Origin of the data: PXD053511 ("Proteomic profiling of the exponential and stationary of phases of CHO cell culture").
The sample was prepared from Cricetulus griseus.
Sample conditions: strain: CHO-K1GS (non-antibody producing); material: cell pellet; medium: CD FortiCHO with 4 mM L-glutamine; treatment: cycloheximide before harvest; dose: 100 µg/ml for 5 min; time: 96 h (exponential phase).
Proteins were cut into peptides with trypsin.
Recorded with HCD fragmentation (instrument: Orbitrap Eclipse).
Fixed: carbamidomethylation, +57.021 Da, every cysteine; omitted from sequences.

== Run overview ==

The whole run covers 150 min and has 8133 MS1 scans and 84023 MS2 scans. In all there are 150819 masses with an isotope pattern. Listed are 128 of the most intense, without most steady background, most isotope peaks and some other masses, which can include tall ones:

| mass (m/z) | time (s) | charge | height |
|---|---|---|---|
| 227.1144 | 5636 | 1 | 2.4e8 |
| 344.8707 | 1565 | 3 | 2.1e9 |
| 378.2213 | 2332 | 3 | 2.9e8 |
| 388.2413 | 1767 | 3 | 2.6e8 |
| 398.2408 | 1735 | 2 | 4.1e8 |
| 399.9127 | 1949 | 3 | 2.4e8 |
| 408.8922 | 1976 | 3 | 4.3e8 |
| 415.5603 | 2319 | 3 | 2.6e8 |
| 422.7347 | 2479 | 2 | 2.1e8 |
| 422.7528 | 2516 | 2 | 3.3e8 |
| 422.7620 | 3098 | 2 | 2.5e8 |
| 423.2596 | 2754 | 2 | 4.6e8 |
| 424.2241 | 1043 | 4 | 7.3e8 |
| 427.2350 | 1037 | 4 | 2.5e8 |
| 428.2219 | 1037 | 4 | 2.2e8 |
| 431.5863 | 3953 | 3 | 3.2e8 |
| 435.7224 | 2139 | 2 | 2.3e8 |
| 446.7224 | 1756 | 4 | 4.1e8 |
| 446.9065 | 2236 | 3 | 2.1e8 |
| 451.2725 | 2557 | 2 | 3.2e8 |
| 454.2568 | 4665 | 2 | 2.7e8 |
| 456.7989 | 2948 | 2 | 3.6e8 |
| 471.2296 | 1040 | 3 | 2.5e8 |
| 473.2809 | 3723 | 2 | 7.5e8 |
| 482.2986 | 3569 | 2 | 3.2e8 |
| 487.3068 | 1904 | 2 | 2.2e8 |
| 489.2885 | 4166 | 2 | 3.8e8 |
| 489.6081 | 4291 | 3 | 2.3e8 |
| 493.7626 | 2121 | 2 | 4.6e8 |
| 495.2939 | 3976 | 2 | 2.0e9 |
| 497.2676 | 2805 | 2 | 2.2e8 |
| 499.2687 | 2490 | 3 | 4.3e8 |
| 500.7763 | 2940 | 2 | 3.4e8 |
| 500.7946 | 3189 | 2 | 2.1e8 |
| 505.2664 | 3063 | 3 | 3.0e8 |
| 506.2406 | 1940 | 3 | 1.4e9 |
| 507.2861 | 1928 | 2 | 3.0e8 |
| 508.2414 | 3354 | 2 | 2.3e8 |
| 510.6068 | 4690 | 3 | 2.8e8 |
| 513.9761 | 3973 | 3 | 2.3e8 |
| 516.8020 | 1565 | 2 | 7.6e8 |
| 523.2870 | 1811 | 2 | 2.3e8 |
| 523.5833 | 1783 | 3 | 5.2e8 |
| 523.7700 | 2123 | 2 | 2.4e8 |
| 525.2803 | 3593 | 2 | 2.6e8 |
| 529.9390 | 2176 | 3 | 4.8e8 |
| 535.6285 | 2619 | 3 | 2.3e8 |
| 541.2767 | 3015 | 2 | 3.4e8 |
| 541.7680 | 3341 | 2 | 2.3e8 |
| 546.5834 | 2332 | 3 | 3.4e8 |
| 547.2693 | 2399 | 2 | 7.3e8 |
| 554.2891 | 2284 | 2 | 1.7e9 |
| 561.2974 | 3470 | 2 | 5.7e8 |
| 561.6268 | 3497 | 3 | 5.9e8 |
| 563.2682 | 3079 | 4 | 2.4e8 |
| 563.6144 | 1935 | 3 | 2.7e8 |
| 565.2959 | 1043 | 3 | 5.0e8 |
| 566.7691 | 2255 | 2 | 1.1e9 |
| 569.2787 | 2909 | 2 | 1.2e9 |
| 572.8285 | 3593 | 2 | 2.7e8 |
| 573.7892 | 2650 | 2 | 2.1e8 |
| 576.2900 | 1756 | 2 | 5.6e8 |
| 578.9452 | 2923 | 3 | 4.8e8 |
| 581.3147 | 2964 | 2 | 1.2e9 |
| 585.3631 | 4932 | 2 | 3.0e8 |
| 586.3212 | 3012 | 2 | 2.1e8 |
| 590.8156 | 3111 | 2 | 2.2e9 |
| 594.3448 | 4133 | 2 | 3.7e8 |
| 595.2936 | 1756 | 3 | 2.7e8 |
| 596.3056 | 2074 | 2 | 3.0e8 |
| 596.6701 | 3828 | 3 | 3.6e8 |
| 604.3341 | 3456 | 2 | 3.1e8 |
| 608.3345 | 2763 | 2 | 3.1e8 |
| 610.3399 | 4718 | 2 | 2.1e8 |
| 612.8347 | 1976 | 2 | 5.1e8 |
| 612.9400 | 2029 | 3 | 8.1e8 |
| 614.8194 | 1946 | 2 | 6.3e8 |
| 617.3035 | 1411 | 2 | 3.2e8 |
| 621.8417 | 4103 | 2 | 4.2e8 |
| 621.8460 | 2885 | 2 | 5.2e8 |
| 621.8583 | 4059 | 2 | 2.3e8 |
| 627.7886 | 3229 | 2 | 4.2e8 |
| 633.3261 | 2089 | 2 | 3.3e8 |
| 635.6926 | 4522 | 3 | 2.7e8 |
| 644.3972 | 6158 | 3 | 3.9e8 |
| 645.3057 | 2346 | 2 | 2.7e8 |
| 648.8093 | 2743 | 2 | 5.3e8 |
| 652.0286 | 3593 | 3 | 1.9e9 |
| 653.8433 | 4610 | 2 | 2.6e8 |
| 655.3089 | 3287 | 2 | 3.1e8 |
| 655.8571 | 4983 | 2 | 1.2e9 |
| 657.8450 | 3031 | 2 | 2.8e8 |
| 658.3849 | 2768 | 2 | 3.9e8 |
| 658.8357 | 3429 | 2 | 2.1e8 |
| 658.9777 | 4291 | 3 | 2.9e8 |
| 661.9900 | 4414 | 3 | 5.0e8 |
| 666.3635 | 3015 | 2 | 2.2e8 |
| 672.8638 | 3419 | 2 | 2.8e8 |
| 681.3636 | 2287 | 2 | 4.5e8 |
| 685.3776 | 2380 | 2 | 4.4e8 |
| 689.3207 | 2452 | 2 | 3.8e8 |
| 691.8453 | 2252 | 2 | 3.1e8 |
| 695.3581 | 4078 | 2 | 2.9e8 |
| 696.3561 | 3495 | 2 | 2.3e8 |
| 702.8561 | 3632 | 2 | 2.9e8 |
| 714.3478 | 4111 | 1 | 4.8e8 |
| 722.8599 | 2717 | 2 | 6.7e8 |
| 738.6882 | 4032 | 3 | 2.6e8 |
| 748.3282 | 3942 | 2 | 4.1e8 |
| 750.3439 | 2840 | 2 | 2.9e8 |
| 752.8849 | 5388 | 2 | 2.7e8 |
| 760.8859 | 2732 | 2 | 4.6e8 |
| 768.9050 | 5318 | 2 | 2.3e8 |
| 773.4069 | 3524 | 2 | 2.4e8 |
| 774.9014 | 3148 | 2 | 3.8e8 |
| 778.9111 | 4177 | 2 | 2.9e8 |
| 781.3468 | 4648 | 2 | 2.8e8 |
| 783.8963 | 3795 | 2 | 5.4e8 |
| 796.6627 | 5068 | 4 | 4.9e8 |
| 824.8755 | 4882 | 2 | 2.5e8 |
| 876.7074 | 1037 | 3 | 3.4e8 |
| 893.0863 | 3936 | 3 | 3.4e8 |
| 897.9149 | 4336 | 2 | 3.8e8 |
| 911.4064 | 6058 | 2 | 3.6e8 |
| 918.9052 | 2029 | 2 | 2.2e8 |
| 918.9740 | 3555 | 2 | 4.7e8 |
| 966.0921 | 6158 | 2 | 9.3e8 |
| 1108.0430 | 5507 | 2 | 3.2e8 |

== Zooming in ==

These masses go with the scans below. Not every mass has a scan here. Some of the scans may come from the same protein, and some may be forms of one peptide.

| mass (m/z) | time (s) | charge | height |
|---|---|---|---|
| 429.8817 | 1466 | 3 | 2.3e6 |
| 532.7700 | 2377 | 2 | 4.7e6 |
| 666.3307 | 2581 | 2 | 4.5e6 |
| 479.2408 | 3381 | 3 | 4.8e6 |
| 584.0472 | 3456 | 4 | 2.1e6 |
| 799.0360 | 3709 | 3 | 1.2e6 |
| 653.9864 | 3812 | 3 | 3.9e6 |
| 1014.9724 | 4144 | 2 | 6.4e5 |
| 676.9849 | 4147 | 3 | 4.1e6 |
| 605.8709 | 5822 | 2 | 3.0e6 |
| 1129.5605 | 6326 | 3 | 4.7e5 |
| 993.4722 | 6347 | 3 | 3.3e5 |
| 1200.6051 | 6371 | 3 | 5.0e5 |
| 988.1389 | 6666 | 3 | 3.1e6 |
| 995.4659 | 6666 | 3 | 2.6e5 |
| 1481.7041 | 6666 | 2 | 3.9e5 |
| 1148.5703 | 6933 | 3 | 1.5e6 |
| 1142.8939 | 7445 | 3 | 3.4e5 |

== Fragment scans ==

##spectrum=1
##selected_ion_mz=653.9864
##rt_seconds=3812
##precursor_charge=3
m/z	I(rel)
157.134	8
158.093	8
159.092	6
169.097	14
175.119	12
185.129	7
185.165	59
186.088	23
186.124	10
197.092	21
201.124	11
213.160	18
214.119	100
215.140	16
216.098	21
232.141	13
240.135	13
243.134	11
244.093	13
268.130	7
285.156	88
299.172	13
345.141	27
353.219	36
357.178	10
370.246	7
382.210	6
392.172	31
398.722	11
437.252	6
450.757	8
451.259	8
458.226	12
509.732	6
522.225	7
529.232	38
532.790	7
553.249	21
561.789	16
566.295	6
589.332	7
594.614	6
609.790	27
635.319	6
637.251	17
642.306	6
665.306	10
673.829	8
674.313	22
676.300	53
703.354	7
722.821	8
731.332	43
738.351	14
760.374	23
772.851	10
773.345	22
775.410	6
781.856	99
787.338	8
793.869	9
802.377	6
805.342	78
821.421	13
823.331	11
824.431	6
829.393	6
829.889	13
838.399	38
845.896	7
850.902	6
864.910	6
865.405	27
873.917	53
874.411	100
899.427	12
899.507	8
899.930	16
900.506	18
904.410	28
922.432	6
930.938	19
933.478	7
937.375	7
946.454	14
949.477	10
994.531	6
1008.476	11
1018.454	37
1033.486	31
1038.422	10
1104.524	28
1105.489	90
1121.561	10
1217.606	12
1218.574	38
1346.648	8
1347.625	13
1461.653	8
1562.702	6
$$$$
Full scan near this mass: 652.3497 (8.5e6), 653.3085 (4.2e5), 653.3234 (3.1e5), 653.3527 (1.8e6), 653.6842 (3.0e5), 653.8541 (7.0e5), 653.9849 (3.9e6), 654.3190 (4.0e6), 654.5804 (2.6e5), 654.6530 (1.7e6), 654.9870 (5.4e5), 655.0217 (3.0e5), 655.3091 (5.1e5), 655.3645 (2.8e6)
Fragment annotation: y1 175.119, y2 232.141, y3 392.172, y4 529.232, y5 676.300, y6 805.342, y7 904.410, y8 1018.454, y8(2+) 509.732, y9 1105.489, y9(2+) 553.249, y10 1218.574, y10(2+) 609.790, y11 1347.625, y11(2+) 674.313, y12 1461.653, y12(2+) 731.332, y13 1562.702, y13(2+) 781.856, y14(2+) 838.399, y15(2+) 873.917, y16(2+) 930.938, b2 214.119, b3 285.156, b15(2+) 864.910, y1-17 158.093, y6-18 787.338, y11-18(2+) 665.306, y12-17(2+) 722.821, y13-18(2+) 772.851, y13-17(2+) 773.345, y14-18(2+) 829.393, y14-17(2+) 829.889, y15-17(2+) 865.405, y16-17(2+) 922.432, b2-17 197.092, b3-17 268.130, a2 186.124, internal-AL-28 157.134, internal-AL 185.129, internal-NA 186.088, internal-LS 201.124, internal-LT 215.140, internal-TN 216.098, internal-EL 243.134, internal-NE 244.093, internal-NAL 299.172, internal-TNE 345.141, internal-NEL 357.178, internal-LTNE 458.226, y15(2+) iso1 874.411
Rank 1: VNALTNELSNVEFHCGR
ID confidence: very high, 99%
Likely interfering peptide: LVGSQEELASWGHEYVR (3+, m/z 653.99): b2 213.160, y3 437.252, y4 566.295, y5 703.354, y6 760.374, y7 946.454, y8 1033.486, y9 1104.524, y10 1217.606, y11 1346.648

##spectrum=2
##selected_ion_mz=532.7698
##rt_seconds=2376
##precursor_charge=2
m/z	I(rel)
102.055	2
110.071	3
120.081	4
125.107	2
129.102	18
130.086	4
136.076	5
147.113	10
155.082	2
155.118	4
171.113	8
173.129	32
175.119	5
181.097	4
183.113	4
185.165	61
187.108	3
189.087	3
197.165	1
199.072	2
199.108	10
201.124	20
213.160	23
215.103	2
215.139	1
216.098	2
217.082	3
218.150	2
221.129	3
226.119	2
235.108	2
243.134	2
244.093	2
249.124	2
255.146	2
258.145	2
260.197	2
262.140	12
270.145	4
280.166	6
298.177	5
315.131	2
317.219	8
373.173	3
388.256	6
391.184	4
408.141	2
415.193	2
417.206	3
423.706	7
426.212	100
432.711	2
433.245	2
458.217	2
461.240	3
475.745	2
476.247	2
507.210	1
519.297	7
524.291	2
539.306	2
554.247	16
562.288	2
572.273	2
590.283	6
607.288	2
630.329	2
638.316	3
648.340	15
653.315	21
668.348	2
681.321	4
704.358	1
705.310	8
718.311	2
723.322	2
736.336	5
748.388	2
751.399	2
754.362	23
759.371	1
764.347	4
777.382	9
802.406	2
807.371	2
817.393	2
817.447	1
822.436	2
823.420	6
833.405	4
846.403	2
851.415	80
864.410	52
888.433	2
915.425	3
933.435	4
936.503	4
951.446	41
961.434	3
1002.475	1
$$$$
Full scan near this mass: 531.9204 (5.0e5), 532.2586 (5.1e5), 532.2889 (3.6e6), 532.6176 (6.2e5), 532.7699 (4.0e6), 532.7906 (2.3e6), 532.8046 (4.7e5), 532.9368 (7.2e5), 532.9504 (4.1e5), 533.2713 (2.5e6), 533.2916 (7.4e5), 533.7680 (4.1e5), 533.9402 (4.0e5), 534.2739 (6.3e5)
Fragment annotation: y1 147.113, y2 260.197, y3 317.219, y4 388.256, y5 519.297, y6 648.340, y7 777.382, y8 864.410, y8(2+) 432.711, y9 951.446, b2 201.124, y1-18 129.102, y1-17 130.086, y6-18 630.329, y7-18 759.371, y8-18 846.403, y8-18(2+) 423.706, y9-18 933.435, b2-18 183.113, b3-18 270.145, a2 173.129, immonium E 102.055
Rank 1: LSSEEMAGLK
ID confidence: very high, 99%
Likely interfering peptide: IVPTVYEDK (2+, m/z 532.29): b2 213.160, y2 262.140, y3 391.184, y4 554.247, y5 653.315, y6 754.362, y7 851.415

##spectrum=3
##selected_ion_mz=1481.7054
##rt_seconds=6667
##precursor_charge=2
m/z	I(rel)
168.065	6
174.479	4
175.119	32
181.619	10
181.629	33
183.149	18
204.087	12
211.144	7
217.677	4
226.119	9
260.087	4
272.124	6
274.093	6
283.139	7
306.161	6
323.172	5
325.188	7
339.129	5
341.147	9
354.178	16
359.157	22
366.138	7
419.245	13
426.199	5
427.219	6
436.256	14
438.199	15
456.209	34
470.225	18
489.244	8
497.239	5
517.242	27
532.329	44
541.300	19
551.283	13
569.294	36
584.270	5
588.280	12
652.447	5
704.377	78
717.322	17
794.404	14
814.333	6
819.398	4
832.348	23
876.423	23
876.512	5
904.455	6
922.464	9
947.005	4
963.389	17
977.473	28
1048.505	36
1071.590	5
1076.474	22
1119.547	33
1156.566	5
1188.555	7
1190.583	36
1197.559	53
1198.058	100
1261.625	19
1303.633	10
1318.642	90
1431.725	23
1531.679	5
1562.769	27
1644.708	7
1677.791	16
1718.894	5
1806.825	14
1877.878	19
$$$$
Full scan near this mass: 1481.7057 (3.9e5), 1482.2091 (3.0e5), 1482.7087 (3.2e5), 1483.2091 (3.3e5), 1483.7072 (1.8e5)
Fragment annotation: y1 175.119, y2 306.161, y3 419.245, y4 532.329, y6 704.377, y7 819.398, y8 876.423, y9 977.473, y10 1048.505, y11 1119.547, y12 1190.583, y13 1261.625, y14 1318.642, y15 1431.725, y16 1562.769, y17 1677.791, y18 1806.825, y19 1877.878, y25(2+) 1197.559, b3 272.124, b4 359.157, b5 456.209, b6 569.294, b9 794.404, b11 922.464, b13 1156.566, b16 1531.679, y25-18(2+) 1188.555, b4-18 341.147, b5-18 438.199, b6-18 551.283, b11-18 904.455, a6 541.300, internal-PI-28 183.149, internal-PI 211.144, internal-PGA 226.119, internal-GDS 260.087, internal-PGAG 283.139, internal-PGAGA 354.178, internal-PIPGA 436.256, internal-PGAGAY 517.242, y25(2+) iso1 1198.058
Rank 1: VGDSPIPGAGAYAEDMIGAAAATGDGDILMR
ID confidence: very high, 99%

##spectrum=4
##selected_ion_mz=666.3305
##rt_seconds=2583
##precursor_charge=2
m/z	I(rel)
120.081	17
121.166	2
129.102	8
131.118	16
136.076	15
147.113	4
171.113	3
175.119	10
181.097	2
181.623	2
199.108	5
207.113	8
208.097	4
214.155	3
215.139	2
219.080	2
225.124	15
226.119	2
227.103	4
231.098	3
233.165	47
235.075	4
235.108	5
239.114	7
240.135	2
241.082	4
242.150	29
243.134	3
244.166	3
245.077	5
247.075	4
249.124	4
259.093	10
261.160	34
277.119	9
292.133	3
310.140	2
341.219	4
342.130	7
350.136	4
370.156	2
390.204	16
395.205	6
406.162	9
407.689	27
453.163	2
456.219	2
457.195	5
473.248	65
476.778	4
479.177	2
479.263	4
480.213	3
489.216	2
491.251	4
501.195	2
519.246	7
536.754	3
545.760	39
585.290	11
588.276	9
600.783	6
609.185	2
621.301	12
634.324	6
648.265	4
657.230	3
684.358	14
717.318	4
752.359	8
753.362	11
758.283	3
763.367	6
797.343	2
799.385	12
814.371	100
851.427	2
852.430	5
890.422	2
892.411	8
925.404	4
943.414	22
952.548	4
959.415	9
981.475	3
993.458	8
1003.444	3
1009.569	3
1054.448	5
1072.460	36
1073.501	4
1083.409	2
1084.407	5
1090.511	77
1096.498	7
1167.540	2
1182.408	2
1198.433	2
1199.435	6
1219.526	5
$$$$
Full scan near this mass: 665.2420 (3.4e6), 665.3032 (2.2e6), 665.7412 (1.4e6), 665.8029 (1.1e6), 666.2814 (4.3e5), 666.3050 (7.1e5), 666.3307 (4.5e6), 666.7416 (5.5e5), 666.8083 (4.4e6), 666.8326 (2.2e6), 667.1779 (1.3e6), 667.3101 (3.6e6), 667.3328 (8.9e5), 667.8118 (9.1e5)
Fragment annotation: y2 292.133, y5 634.324, y6 763.367, y7 892.411, y8 993.458, y9 1090.511, y9(2+) 545.760, b2 242.150, b10(2+) 600.783, y9-18(2+) 536.754, b2-17 225.124, a2 214.155, internal-PTEE 457.195, internal-PTEEK 585.290, internal-PTEEKV 684.358
Rank 1: IQPTEEKVDCI
ID confidence: very high, 99%
Likely interfering peptide: LFEEPEDPSNR (2+, m/z 666.81): y1 175.119, b2 261.160, b3 390.204, y4 473.248, b4 519.246, y5 588.276, y6 717.318, y7 814.371, y8 943.414, y9 1072.460, y10 1219.526

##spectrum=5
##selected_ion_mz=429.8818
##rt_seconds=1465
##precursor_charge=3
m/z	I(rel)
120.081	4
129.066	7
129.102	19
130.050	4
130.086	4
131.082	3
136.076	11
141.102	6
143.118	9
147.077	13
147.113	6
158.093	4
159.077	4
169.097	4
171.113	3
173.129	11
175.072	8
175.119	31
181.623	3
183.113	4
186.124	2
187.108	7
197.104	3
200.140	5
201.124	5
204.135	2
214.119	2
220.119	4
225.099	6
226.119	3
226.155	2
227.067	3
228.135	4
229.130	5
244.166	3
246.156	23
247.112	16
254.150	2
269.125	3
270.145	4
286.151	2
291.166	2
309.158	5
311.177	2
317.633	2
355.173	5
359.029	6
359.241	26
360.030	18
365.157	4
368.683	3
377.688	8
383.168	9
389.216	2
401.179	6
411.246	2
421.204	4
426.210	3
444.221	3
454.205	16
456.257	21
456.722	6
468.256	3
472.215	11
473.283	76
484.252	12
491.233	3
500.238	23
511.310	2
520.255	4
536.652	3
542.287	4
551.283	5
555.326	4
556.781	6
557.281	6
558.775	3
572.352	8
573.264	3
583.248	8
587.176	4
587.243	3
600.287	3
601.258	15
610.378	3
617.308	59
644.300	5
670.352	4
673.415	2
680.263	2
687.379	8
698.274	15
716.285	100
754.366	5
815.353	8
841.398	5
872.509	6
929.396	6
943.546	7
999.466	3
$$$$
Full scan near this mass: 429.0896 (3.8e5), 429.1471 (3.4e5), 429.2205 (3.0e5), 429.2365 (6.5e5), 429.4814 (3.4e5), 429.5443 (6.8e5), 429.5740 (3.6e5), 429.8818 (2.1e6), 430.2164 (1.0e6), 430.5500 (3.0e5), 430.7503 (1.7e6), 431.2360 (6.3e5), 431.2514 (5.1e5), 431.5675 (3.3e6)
Fragment annotation: y1 175.119, y2 246.156, y3 359.241, y4 473.283, y5 572.352, y6 687.379, b2 286.151, b3 401.179, b4 472.215, b5 601.258, b6 716.285, b7 815.353, b8 929.396, y1-17 158.093, y2-17 229.130, y4-17 456.257, y5-17 555.326, y6-17 670.352, b2-17 269.125, b3-18 383.168, b4-18 454.205, b5-18 583.248, b6-18 698.274, a4 444.221, a5 573.264, internal-VN-28 186.124, internal-NL-28 200.140, internal-VN 214.119, internal-NL 228.135
Rank 1: ERDAEDVNLAR
ID confidence: very high, 99%

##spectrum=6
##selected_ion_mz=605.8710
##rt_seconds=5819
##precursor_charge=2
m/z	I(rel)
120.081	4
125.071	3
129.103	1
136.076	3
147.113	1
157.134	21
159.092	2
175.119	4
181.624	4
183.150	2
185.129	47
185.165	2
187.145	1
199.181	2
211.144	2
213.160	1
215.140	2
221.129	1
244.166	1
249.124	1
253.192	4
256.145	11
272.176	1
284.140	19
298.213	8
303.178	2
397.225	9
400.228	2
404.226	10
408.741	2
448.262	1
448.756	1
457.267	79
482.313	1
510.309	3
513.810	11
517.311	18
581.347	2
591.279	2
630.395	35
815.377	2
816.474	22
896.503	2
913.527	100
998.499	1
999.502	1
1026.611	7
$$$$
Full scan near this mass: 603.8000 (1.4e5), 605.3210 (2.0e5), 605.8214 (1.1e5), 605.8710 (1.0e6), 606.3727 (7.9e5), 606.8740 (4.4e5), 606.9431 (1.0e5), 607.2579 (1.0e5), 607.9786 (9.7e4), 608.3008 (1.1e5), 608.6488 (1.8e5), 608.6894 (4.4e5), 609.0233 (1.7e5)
Fragment annotation: y1 175.119, y2 303.178, y3 404.226, y4 517.311, y5 630.395, y6 816.474, y6(2+) 408.741, y7 913.527, y7(2+) 457.267, y8 1026.611, y8(2+) 513.810, b2 185.129, b3 298.213, b5 581.347, y6-17(2+) 400.228, y7-17 896.503, y7-18(2+) 448.262, y7-17(2+) 448.756, a2 157.134, internal-LP-28 183.150, internal-LT-28 187.145, internal-LP 211.144, internal-LT 215.140, internal-PW-28 256.145, internal-PW 284.140, internal-LPW 397.225, internal-LLPW 510.309, immonium W 159.092
Rank 1: ALLPWLLTQR
ID confidence: very high, 99%

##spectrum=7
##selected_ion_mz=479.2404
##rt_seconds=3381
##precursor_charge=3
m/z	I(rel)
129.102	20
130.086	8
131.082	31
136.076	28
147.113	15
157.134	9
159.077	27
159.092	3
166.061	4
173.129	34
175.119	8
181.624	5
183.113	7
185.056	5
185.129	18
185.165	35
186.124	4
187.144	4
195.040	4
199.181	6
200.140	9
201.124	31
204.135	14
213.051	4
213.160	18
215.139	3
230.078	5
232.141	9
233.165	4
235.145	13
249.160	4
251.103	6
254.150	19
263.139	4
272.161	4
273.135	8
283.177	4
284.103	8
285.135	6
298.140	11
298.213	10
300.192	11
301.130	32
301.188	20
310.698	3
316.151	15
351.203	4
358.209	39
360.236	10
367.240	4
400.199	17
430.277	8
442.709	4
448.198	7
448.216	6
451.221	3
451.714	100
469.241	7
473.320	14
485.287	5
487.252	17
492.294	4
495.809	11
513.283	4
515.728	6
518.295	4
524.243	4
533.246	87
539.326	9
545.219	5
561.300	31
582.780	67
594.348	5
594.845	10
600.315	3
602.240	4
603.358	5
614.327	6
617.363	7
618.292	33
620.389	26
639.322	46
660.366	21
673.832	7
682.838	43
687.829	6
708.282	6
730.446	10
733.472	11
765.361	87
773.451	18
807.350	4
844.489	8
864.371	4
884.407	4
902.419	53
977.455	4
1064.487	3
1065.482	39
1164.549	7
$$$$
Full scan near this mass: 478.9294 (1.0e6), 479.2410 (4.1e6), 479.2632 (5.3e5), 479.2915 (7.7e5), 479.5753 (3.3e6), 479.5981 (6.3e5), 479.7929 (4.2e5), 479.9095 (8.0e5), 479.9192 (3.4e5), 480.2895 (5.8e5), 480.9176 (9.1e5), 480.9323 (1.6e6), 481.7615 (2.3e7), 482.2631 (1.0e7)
Fragment annotation: y1 147.113, y2 204.135, y3 301.188, y4 358.209, y5 487.252, y6 618.292, y7 765.361, y8 902.419, y8(2+) 451.714, y9 1065.482, y9(2+) 533.246, y10 1164.549, y10(2+) 582.780, y11(2+) 639.322, y12(2+) 682.838, b2 159.077, b3 272.161, y1-18 129.102, y1-17 130.086, y2-18 186.124, y3-18 283.177, y5-18 469.241, y8-18 884.407, y8-18(2+) 442.709, y9-18(2+) 524.243, y12-18(2+) 673.832, b3-18 254.150, a2 131.082, internal-SL-28 173.129, internal-SL-18 183.113, internal-LV-28 185.165, internal-SL 201.124, internal-LV 213.160, internal-VY-28 235.145, internal-VY 263.139, internal-YH-28 273.135, internal-HF 285.135, internal-SLV 300.192, internal-YH 301.130, internal-VYH 400.199, internal-YHF 448.198, internal-LVYH 513.283, internal-HFME 545.219, immonium Y 136.076
Rank 1: ASLVYHFMEGPGK
ID confidence: very high, 99%
Likely interfering peptide: IALVITDGR (2+, m/z 479.29): y1 175.119, b2 185.129, y2 232.141, b3 298.213, y4 448.216, y5 561.300, y6 660.366, y7 773.451, y8 844.489

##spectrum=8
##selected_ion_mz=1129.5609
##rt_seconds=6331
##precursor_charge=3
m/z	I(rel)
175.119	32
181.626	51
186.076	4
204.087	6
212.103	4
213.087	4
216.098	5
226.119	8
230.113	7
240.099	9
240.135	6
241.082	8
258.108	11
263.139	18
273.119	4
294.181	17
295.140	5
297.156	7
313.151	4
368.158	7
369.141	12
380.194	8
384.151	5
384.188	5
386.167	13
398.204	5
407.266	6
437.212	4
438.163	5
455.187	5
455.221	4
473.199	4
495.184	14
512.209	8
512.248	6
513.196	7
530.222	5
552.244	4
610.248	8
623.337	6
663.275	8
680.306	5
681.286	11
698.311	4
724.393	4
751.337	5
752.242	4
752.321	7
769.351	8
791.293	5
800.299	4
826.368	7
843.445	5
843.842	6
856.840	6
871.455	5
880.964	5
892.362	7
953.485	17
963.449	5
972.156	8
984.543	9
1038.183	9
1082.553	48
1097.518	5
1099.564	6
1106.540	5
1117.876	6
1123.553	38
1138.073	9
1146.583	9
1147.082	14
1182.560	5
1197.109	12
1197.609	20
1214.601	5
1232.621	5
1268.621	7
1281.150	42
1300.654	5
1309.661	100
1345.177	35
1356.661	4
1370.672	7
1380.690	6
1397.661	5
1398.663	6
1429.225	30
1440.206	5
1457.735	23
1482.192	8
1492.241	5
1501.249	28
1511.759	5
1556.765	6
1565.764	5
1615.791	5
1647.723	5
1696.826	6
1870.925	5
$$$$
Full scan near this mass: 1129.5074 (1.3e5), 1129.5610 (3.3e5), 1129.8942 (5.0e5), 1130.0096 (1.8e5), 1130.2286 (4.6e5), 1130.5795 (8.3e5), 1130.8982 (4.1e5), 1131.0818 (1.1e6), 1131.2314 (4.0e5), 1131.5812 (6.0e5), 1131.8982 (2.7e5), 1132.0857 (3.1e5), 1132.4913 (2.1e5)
Fragment annotation: y2 294.181, y3 407.266, y5 623.337, y6 724.393, y7 871.455, y8 984.543, y9 1099.564, y10 1214.601, y18(2+) 1082.553, y19(2+) 1146.583, y20(2+) 1197.109, y21(2+) 1232.621, y22(2+) 1281.150, y23(2+) 1309.661, y24(2+) 1345.177, y25(2+) 1380.690, y26(2+) 1429.225, y27(2+) 1457.735, y28(2+) 1501.249, b2 258.108, b3 386.167, b4 473.199, b5 530.222, b7 698.311, b8 769.351, b9 826.368, y19-17(2+) 1138.073, y23-18(2+) 1300.654, y28-18(2+) 1492.241, y29-17(2+) 1556.765, b2-18 240.099, b2-17 241.082, b3-18 368.158, b3-17 369.141, b4-18 455.187, b5-18 512.209, b5-17 513.196, b6-17 610.248, b7-18 680.306, b7-17 681.286, b8-18 751.337, b8-17 752.321, b28-17(2+) 1482.192, a2 230.113, p-18(3+) 1123.553, internal-QS 216.098, internal-QP 226.119, internal-PAA 240.135, internal-QSG 273.119, internal-GPAA 297.156, internal-SGPA 313.151, internal-TQPG 384.188, internal-PATQ 398.204, y19(2+) iso1 1147.082, y20(2+) iso1 1197.609
Rank 1: QEQSGPAAGPATQPGLYSYIRDDLFTSEIFK
ID confidence: very high, 99%

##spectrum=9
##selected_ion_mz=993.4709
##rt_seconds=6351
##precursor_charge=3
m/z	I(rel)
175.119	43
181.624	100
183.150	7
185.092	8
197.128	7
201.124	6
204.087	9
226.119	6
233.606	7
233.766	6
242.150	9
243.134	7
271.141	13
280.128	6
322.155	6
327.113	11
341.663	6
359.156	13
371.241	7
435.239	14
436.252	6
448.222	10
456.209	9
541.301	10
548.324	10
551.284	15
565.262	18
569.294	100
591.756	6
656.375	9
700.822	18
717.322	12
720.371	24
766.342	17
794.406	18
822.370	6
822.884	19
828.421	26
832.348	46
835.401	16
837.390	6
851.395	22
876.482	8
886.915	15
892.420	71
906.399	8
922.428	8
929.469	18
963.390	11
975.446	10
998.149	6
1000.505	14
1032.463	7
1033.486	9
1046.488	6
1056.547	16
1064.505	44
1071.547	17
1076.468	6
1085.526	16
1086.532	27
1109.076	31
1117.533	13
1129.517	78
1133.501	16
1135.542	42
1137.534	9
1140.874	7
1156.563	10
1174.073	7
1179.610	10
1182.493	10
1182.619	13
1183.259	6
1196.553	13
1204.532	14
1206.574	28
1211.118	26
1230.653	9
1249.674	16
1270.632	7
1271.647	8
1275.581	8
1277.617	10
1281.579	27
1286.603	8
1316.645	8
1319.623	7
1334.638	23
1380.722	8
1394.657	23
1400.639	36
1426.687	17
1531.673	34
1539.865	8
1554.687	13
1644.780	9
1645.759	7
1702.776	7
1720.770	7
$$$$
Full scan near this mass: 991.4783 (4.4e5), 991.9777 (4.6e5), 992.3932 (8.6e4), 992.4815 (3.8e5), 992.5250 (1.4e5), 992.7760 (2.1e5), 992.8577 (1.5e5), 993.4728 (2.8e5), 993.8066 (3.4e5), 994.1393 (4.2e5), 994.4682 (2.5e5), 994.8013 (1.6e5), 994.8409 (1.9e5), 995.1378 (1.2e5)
Compared with scan 3, this peptide measures about 15.99 Da heavier. Shared peaks include scan 3's b4, b5, b6, b9, b13, b16 and y1. Moved by the same mass: scan 3's y2 to 322.155, y3 to 435.239, y4 to 548.324, y6 to 720.371, y7 to 835.401.
Fragment annotation: y1 175.119, y2 322.155, y3 435.239, y4 548.324, y6 720.371, y7 835.401, y8 892.420, y10 1064.505, y11 1135.542, y12 1206.574, y13 1277.617, y14 1334.638, b4 359.156, b5 456.209, b6 569.294, b9 794.406, b12 1085.526, b13 1156.563, b15 1400.639, b16 1531.673, y3-64 371.241, y6-64 656.375, y8-64 828.421, y9-64 929.469, y10-64 1000.505, y10-18 1046.488, y11-64 1071.547, y11-18 1117.533, y14-64 1270.632, y25-18(2+) 1196.553, b6-18 551.284, a6 541.301, internal-PGA 226.119, internal-IGA 242.150, internal-GAAA 271.141
Rank 1: VGDSPIPGAGAYAEDMIGAAAATGDGDILM[Oxidation]R
ID confidence: very high, 99%

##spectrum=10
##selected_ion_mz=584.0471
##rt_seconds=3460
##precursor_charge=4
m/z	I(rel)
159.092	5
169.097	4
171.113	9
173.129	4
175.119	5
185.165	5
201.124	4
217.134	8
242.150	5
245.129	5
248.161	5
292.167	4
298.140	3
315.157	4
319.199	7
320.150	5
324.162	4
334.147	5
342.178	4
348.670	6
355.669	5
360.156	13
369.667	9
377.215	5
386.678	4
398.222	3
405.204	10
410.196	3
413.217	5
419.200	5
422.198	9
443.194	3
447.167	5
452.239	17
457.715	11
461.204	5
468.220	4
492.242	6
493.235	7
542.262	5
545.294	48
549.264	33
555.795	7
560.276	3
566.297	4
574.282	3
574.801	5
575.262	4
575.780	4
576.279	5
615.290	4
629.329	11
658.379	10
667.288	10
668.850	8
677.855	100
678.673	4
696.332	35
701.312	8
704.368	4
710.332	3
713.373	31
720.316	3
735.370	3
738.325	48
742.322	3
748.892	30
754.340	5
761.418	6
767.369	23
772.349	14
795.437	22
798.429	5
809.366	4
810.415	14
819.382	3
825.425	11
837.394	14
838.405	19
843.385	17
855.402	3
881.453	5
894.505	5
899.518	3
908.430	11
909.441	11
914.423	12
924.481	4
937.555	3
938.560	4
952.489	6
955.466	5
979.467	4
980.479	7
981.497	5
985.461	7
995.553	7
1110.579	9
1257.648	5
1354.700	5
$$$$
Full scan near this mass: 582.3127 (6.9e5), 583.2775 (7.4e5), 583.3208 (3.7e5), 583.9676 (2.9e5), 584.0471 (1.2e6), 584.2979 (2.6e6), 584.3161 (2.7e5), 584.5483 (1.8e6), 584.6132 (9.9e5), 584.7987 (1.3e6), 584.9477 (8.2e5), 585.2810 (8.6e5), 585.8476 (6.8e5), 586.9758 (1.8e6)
Fragment annotation: y2 248.161, y3 319.199, y5 545.294, y6 658.379, y7 795.437, y7(2+) 398.222, y8 894.505, y9 995.553, y10 1110.579, y10(2+) 555.795, y11 1257.648, y11(2+) 629.329, y12 1354.700, y12(2+) 677.855, y12(3+) 452.239, y13(2+) 713.373, y14(2+) 748.892, y15(2+) 798.429, b2 292.167, b6 667.288, b6(2+) 334.147, b7 738.325, b7(2+) 369.667, b8 837.394, b8(2+) 419.200, b9 908.430, b10 979.467, b16(2+) 838.405, y12-18(2+) 668.850, y13-18(2+) 704.368, y16-17(2+) 825.425, b5-18(2+) 245.129, b7-18 720.316, b8-18 819.382, b8-18(2+) 410.196, a7 710.332, internal-AP 169.097, internal-AV 171.113, internal-TV-28 173.129, internal-TV 201.124, internal-AVA 242.150, internal-PEA 298.140, internal-PFD 360.156, internal-PFDT 461.204, internal-PFDTV 560.276
Rank 1: YKGGTCAVAAPFDTVHIPEATK
ID confidence: very high, 99%
Likely interfering peptide: AAAGETEAAAAAAFGDTTR (3+, m/z 584.61): y1 175.119, y3 377.215, y4 492.242, y5 549.264, y6 696.332, b8 701.312, y7 767.369, b9 772.349, b10 843.385, y9 909.441, b11 914.423, y10 980.479, b12 985.461

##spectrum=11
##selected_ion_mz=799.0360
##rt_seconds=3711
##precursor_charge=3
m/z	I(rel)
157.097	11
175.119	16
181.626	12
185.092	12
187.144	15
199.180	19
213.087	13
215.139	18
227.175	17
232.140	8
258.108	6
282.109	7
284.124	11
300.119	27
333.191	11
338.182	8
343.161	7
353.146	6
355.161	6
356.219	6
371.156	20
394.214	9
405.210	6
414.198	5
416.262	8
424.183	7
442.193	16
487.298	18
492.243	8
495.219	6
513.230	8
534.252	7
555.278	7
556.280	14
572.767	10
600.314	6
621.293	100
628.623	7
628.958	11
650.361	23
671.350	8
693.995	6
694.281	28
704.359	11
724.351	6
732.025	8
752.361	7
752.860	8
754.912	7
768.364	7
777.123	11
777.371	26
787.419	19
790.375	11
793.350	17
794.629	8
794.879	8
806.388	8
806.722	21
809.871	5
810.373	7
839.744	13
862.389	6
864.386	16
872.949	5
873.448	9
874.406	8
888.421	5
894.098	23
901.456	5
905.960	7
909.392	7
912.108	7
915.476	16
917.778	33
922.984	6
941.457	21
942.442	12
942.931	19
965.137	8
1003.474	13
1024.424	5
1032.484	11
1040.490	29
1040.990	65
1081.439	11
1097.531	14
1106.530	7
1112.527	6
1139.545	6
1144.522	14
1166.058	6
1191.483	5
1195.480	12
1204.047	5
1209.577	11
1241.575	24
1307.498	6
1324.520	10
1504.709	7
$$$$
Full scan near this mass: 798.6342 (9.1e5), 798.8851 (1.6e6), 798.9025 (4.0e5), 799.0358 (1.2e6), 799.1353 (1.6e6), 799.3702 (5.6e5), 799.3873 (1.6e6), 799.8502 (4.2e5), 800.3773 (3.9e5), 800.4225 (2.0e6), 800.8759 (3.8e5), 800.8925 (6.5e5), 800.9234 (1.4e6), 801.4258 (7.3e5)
Fragment annotation: y1 175.119, y3 405.210, y4 534.252, y5 694.281, y6 793.350, y7 864.386, y8 1024.424, y9 1081.439, y10 1195.480, y11 1324.520, b2 215.139, b10 901.456, y7-17(2+) 424.183, y11-17 1307.498, a2 187.144
Rank 1: TLVSGGTAVDAVENGCAVCETER
ID confidence: high, 90%

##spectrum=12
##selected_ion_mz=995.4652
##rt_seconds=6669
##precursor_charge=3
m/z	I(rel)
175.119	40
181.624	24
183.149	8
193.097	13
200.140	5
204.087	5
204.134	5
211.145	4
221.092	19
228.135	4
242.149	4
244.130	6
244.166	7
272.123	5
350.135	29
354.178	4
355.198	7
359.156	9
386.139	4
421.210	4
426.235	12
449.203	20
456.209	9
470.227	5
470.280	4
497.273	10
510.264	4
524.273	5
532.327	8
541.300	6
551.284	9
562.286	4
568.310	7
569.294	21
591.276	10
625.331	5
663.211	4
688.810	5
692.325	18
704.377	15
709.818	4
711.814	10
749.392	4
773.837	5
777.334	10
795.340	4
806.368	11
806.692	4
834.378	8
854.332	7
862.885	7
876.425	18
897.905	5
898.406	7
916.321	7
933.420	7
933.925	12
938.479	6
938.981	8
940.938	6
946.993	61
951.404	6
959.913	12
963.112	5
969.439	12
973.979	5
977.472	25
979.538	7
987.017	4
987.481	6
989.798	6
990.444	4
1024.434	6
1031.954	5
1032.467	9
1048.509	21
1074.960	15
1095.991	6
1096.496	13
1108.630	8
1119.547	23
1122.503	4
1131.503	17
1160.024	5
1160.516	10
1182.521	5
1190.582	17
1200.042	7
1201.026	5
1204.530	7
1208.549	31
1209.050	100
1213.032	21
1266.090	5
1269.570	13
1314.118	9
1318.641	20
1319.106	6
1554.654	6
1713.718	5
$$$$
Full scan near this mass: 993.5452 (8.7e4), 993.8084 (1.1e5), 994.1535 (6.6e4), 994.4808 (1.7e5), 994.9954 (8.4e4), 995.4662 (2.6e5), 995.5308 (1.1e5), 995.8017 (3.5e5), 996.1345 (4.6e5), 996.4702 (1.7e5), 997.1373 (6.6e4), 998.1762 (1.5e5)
Relative to scan 3, the neutral mass is about 21.98 Da heavier. Recurring here: that scan's y4, y6, y8, y9, y10, y11, y12 and y14. Moved by the same mass, divided by the ion's charge: that scan's y25(2+) to 1208.549.
Fragment annotation: y1 175.119, y4 532.327, y6 704.377, y8 876.425, y9 977.472, y10 1048.509, y11 1119.547, y12 1190.582, y14 1318.641, y20(2+) 1031.954, y22(2+) 1095.991, y23(2+) 1131.503, y24(2+) 1160.024, y25(2+) 1208.549, b3 272.123, b4 359.156, b5 456.209, b6 569.294, y23-18(2+) 1122.503, y25-17(2+) 1200.042, b6-18 551.284, a3 244.130, a6 541.300, internal-IGA 242.149, internal-PGAGA 354.178, y22(2+) iso1 1096.496, y24(2+) iso1 1160.516
Rank 1: VGDSPIPGAGAYAEDMIGAAAATGDGDILMR with a sodium ion in place of a proton (+21.982 Da) (unlocalised)
ID confidence: high, 90%

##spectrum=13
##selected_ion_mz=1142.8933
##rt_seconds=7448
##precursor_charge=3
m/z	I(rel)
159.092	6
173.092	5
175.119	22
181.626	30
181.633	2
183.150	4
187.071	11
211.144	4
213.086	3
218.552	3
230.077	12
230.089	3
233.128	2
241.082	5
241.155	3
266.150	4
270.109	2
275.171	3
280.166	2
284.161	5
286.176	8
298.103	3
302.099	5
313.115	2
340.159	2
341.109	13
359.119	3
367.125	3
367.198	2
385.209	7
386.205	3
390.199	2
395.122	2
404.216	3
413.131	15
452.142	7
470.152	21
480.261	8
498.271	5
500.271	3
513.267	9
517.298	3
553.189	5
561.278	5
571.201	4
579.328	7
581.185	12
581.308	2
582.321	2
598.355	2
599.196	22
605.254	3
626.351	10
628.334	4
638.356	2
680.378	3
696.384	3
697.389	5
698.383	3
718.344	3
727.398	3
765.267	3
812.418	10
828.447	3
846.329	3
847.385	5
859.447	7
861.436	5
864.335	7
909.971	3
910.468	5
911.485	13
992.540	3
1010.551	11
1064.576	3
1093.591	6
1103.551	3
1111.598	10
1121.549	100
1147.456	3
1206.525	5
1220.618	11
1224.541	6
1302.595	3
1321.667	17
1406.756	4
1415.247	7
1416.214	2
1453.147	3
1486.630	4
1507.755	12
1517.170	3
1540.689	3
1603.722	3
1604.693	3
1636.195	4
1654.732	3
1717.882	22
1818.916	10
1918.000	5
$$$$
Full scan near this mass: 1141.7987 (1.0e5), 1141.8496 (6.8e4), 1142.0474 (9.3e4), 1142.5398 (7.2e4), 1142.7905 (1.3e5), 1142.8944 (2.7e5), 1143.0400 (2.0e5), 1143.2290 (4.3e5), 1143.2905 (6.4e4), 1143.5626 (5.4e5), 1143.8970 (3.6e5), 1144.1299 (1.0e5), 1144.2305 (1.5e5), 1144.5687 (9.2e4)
Fragment annotation: y2 275.171, y3 404.216, y4 517.298, y7 861.436, y9 1121.549, y9(2+) 561.278, y10 1220.618, y11 1321.667, y12 1507.755, y14 1717.882, y14(2+) 859.447, y15 1818.916, y15(2+) 909.971, y16 1918.000, b2 241.082, b3 298.103, b4 413.131, b5 470.152, b6 599.196, b12 1224.541, y3-18 386.205, y4-17 500.271, y5-17 628.334, b4-18 395.122, b5-18 452.142, b6-18 581.185, b8-18 765.267, b9-18 864.335, b12-18 1206.525, a2 213.086, a3 270.109, a6 571.201, internal-PL-28 183.150, internal-EG 187.071, internal-PL 211.144, internal-GDG 230.077, internal-PSV-18 266.150, internal-PSV 284.161, internal-EGD 302.099, internal-EGDG 359.119, internal-PSVT 385.209, internal-TPLW 498.271, internal-PSVTQ 513.267, internal-PYSEQ 605.254, internal-PSVTQI 626.351, internal-PYSEQL 718.344, immonium W 159.092, y15(2+) iso1 910.468
Rank 1: [Gln->pyro-Glu]-QEGDGEPSVTQIADVVTPLWTVPYSEQLEQK
ID confidence: very high, 99%

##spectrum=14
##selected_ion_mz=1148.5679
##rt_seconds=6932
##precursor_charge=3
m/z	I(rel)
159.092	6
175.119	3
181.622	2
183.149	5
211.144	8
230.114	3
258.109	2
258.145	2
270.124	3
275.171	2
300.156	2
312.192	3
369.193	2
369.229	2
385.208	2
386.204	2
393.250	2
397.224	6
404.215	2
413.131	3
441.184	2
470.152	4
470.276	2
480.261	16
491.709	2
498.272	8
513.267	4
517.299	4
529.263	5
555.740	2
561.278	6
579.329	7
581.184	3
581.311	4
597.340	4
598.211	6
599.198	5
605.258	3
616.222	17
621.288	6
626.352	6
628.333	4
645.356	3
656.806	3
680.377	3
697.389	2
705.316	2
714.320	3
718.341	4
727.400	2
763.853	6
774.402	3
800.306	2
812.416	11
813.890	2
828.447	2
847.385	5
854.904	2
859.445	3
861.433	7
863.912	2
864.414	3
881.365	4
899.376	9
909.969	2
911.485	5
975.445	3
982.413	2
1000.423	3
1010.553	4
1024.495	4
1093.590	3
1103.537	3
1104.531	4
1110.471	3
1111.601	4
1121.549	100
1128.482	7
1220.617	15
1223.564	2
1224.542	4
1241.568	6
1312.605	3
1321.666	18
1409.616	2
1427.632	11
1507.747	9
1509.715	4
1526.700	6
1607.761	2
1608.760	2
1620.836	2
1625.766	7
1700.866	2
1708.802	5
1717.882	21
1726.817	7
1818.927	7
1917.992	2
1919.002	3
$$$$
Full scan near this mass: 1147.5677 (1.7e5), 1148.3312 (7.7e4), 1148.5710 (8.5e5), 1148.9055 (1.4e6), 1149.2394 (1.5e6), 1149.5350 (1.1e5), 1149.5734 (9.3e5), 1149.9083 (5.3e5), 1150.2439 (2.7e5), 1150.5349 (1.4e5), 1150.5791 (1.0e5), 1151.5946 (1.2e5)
Relative to scan 13, the neutral mass is about 17.02 Da heavier. Shared peaks include that scan's y10, y11, y12, y14, y14(2+), y15, y15(2+) and y16. Moved by the same mass: that scan's b2 to 258.109, b6 to 616.222, b12 to 1241.568.
Fragment annotation: y2 275.171, y3 404.215, y4 517.299, y5 645.356, y6 774.402, y7 861.433, y8 1024.495, y9 1121.549, y9(2+) 561.278, y10 1220.617, y11 1321.666, y12 1507.747, y13 1620.836, y14 1717.882, y14(2+) 859.445, y15 1818.927, y15(2+) 909.969, y16 1917.992, b2 258.109, b6 616.222, b8 800.306, b9 899.376, b10 1000.423, b11 1128.482, b12 1241.568, b13 1312.605, b14 1427.632, b15 1526.700, b16 1625.766, b17 1726.817, y2-17 258.145, y3-18 386.204, y5-17 628.333, y9-18 1103.537, y9-17 1104.531, y14-17 1700.866, b4-17 413.131, b5-17 470.152, b6-18 598.211, b6-17 599.198, b9-18 881.365, b10-18 982.413, b11-18 1110.471, b12-18 1223.564, b12-17 1224.542, b14-18 1409.616, b16-18 1607.761, b17-18 1708.802, a2 230.114, internal-PL-28 183.149, internal-PL 211.144, internal-IAD 300.156, internal-TPL 312.192, internal-PSVT 385.208, internal-PLW 397.224, internal-TPLW 498.272, internal-PSVTQ 513.267, internal-PLWTV 597.340, internal-PYSEQ 605.258, internal-PSVTQI 626.352, internal-PYSEQL 718.341, immonium W 159.092, b16-18 iso1 1608.760, y16 iso1 1919.002
Rank 1: QEGDGEPSVTQIADVVTPLWTVPYSEQLEQK
ID confidence: very high, 99%

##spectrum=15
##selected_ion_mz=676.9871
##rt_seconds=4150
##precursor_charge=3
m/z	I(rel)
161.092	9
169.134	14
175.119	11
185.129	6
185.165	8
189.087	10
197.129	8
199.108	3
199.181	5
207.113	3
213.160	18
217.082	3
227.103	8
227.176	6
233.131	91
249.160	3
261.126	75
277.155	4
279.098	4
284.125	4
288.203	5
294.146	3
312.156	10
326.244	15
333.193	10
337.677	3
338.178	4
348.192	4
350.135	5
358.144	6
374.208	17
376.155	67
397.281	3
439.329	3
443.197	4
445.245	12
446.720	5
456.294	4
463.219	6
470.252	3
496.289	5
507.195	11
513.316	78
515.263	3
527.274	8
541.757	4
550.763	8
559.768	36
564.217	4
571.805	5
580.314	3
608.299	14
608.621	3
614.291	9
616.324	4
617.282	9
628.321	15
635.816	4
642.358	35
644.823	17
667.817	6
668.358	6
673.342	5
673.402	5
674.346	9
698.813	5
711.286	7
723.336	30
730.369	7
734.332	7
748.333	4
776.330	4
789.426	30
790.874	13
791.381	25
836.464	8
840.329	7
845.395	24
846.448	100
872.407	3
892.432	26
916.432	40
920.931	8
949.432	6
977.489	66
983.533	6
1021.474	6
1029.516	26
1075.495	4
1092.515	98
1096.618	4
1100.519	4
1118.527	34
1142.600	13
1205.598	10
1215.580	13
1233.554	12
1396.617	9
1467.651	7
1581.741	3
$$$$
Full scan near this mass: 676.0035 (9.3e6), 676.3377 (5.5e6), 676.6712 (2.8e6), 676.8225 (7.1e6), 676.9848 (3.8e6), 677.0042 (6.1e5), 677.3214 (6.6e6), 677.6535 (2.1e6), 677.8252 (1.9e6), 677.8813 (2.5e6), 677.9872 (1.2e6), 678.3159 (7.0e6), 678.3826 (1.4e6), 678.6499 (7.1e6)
Fragment annotation: y2 333.193, y3 470.252, y4 527.274, y5 628.321, y6 791.381, y7 892.432, y7(2+) 446.720, y8 1021.474, y9 1118.527, y9(2+) 559.768, y10 1233.554, y10(2+) 617.282, y11 1396.617, y11(2+) 698.813, y12 1467.651, y12(2+) 734.332, y13(2+) 790.874, y14(2+) 872.407, y15(2+) 920.931, y15(3+) 614.291, b2 189.087, y9-18 1100.519, y9-18(2+) 550.763, a2 161.092
Rank 1: STPYLAYDPETYTGHWK
ID confidence: very high, 99%

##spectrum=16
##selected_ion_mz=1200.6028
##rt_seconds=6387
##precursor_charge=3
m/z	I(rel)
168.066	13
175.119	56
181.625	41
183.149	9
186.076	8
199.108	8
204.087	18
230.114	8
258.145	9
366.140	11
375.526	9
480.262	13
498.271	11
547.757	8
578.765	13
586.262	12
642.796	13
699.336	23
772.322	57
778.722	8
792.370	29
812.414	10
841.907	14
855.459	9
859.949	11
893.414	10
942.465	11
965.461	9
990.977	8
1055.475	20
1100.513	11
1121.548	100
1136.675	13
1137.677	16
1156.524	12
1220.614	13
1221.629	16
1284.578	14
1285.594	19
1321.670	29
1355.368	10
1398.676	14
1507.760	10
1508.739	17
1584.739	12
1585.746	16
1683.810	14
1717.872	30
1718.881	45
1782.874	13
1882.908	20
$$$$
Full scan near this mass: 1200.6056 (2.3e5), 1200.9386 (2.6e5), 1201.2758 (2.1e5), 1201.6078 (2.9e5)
Compared with scan 14, this peptide measures about 156.10 Da heavier. Shared peaks include scan 14's y9, y10, y11, y12 and y14. Shifted by that mass: scan 14's b6 to 772.322 (b7 here), b9 to 1055.475 (b10 here), b10 to 1156.524 (b11 here), b11 to 1284.578 (b12 here), b17 to 1882.908 (b18 here).
Fragment annotation: y9 1121.548, y10 1220.614, y11 1321.670, y12 1507.760, y14 1717.872, b5 586.262, b7 772.322, b10 1055.475, b11 1156.524, b11(2+) 578.765, b12 1284.578, b12(2+) 642.796, b13(2+) 699.336, b15(2+) 792.370, b16(2+) 841.907, b18 1882.908, y2-17 258.145, internal-TP 199.108, internal-TQ 230.114, internal-TPLW 498.271, y14 iso1 1718.881
Rank 1: RQEGDGEPSVTQIADVVTPLWTVPYSEQLEQK
ID confidence: high, 90%

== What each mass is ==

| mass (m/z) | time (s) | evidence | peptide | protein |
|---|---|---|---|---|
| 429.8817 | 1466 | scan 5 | ERDAEDVNLAR | Trmt2a |
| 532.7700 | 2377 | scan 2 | LSSEEMAGLK | Trmt2a |
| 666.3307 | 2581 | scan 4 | IQPTEEKVDCI | Aga |
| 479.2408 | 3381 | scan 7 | ASLVYHFMEGPGK | Trmt2a |
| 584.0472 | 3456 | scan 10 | YKGGTCAVAAPFDTVHIPEATK | Trmt2a |
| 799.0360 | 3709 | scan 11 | TLVSGGTAVDAVENGCAVCETER | Aga |
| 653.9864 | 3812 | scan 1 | VNALTNELSNVEFHCGR | Trmt2a |
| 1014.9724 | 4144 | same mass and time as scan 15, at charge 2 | STPYLAYDPETYTGHWK | Trmt2a |
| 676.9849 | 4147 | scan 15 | STPYLAYDPETYTGHWK | Trmt2a |
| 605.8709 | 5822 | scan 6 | ALLPWLLTQR | Trmt2a |
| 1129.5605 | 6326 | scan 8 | QEQSGPAAGPATQPGLYSYIRDDLFTSEIFK | Trmt2a |
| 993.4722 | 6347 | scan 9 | VGDSPIPGAGAYAEDMIGAAAATGDGDILM[Oxidation]R | Aga |
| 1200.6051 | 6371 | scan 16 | RQEGDGEPSVTQIADVVTPLWTVPYSEQLEQK | Trmt2a |
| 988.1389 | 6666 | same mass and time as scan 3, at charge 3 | VGDSPIPGAGAYAEDMIGAAAATGDGDILMR | Aga |
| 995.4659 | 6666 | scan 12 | VGDSPIPGAGAYAEDMIGAAAATGDGDILMR with a sodium ion in place of a proton (+21.982 Da) (unlocalised) | Aga |
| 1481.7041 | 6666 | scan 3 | VGDSPIPGAGAYAEDMIGAAAATGDGDILMR | Aga |
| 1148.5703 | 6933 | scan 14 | QEGDGEPSVTQIADVVTPLWTVPYSEQLEQK | Trmt2a |
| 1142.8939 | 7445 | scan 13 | [Gln->pyro-Glu]-QEGDGEPSVTQIADVVTPLWTVPYSEQLEQK | Trmt2a |

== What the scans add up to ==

- Scans 1, 2, 5, 6, 7, 8, 10, 13, 14, 15 and 16: 10 peptides of tRNA (uracil-5-)-methyltransferase homolog A (Trmt2a, G3HEQ2). These scans cover residues 13-23, 45-75, 157-188, 209-218, 266-287, 299-315, 338-360 and 473-489 of its 625 residues.
- Scans 3, 4, 9, 11 and 12: 3 peptides of N(4)-(Beta-N-acetylglucosaminyl)-L-asparaginase (Aga, G3HGM6). These scans cover residues 47-69, 235-265 and 336-346 of its 346 residues.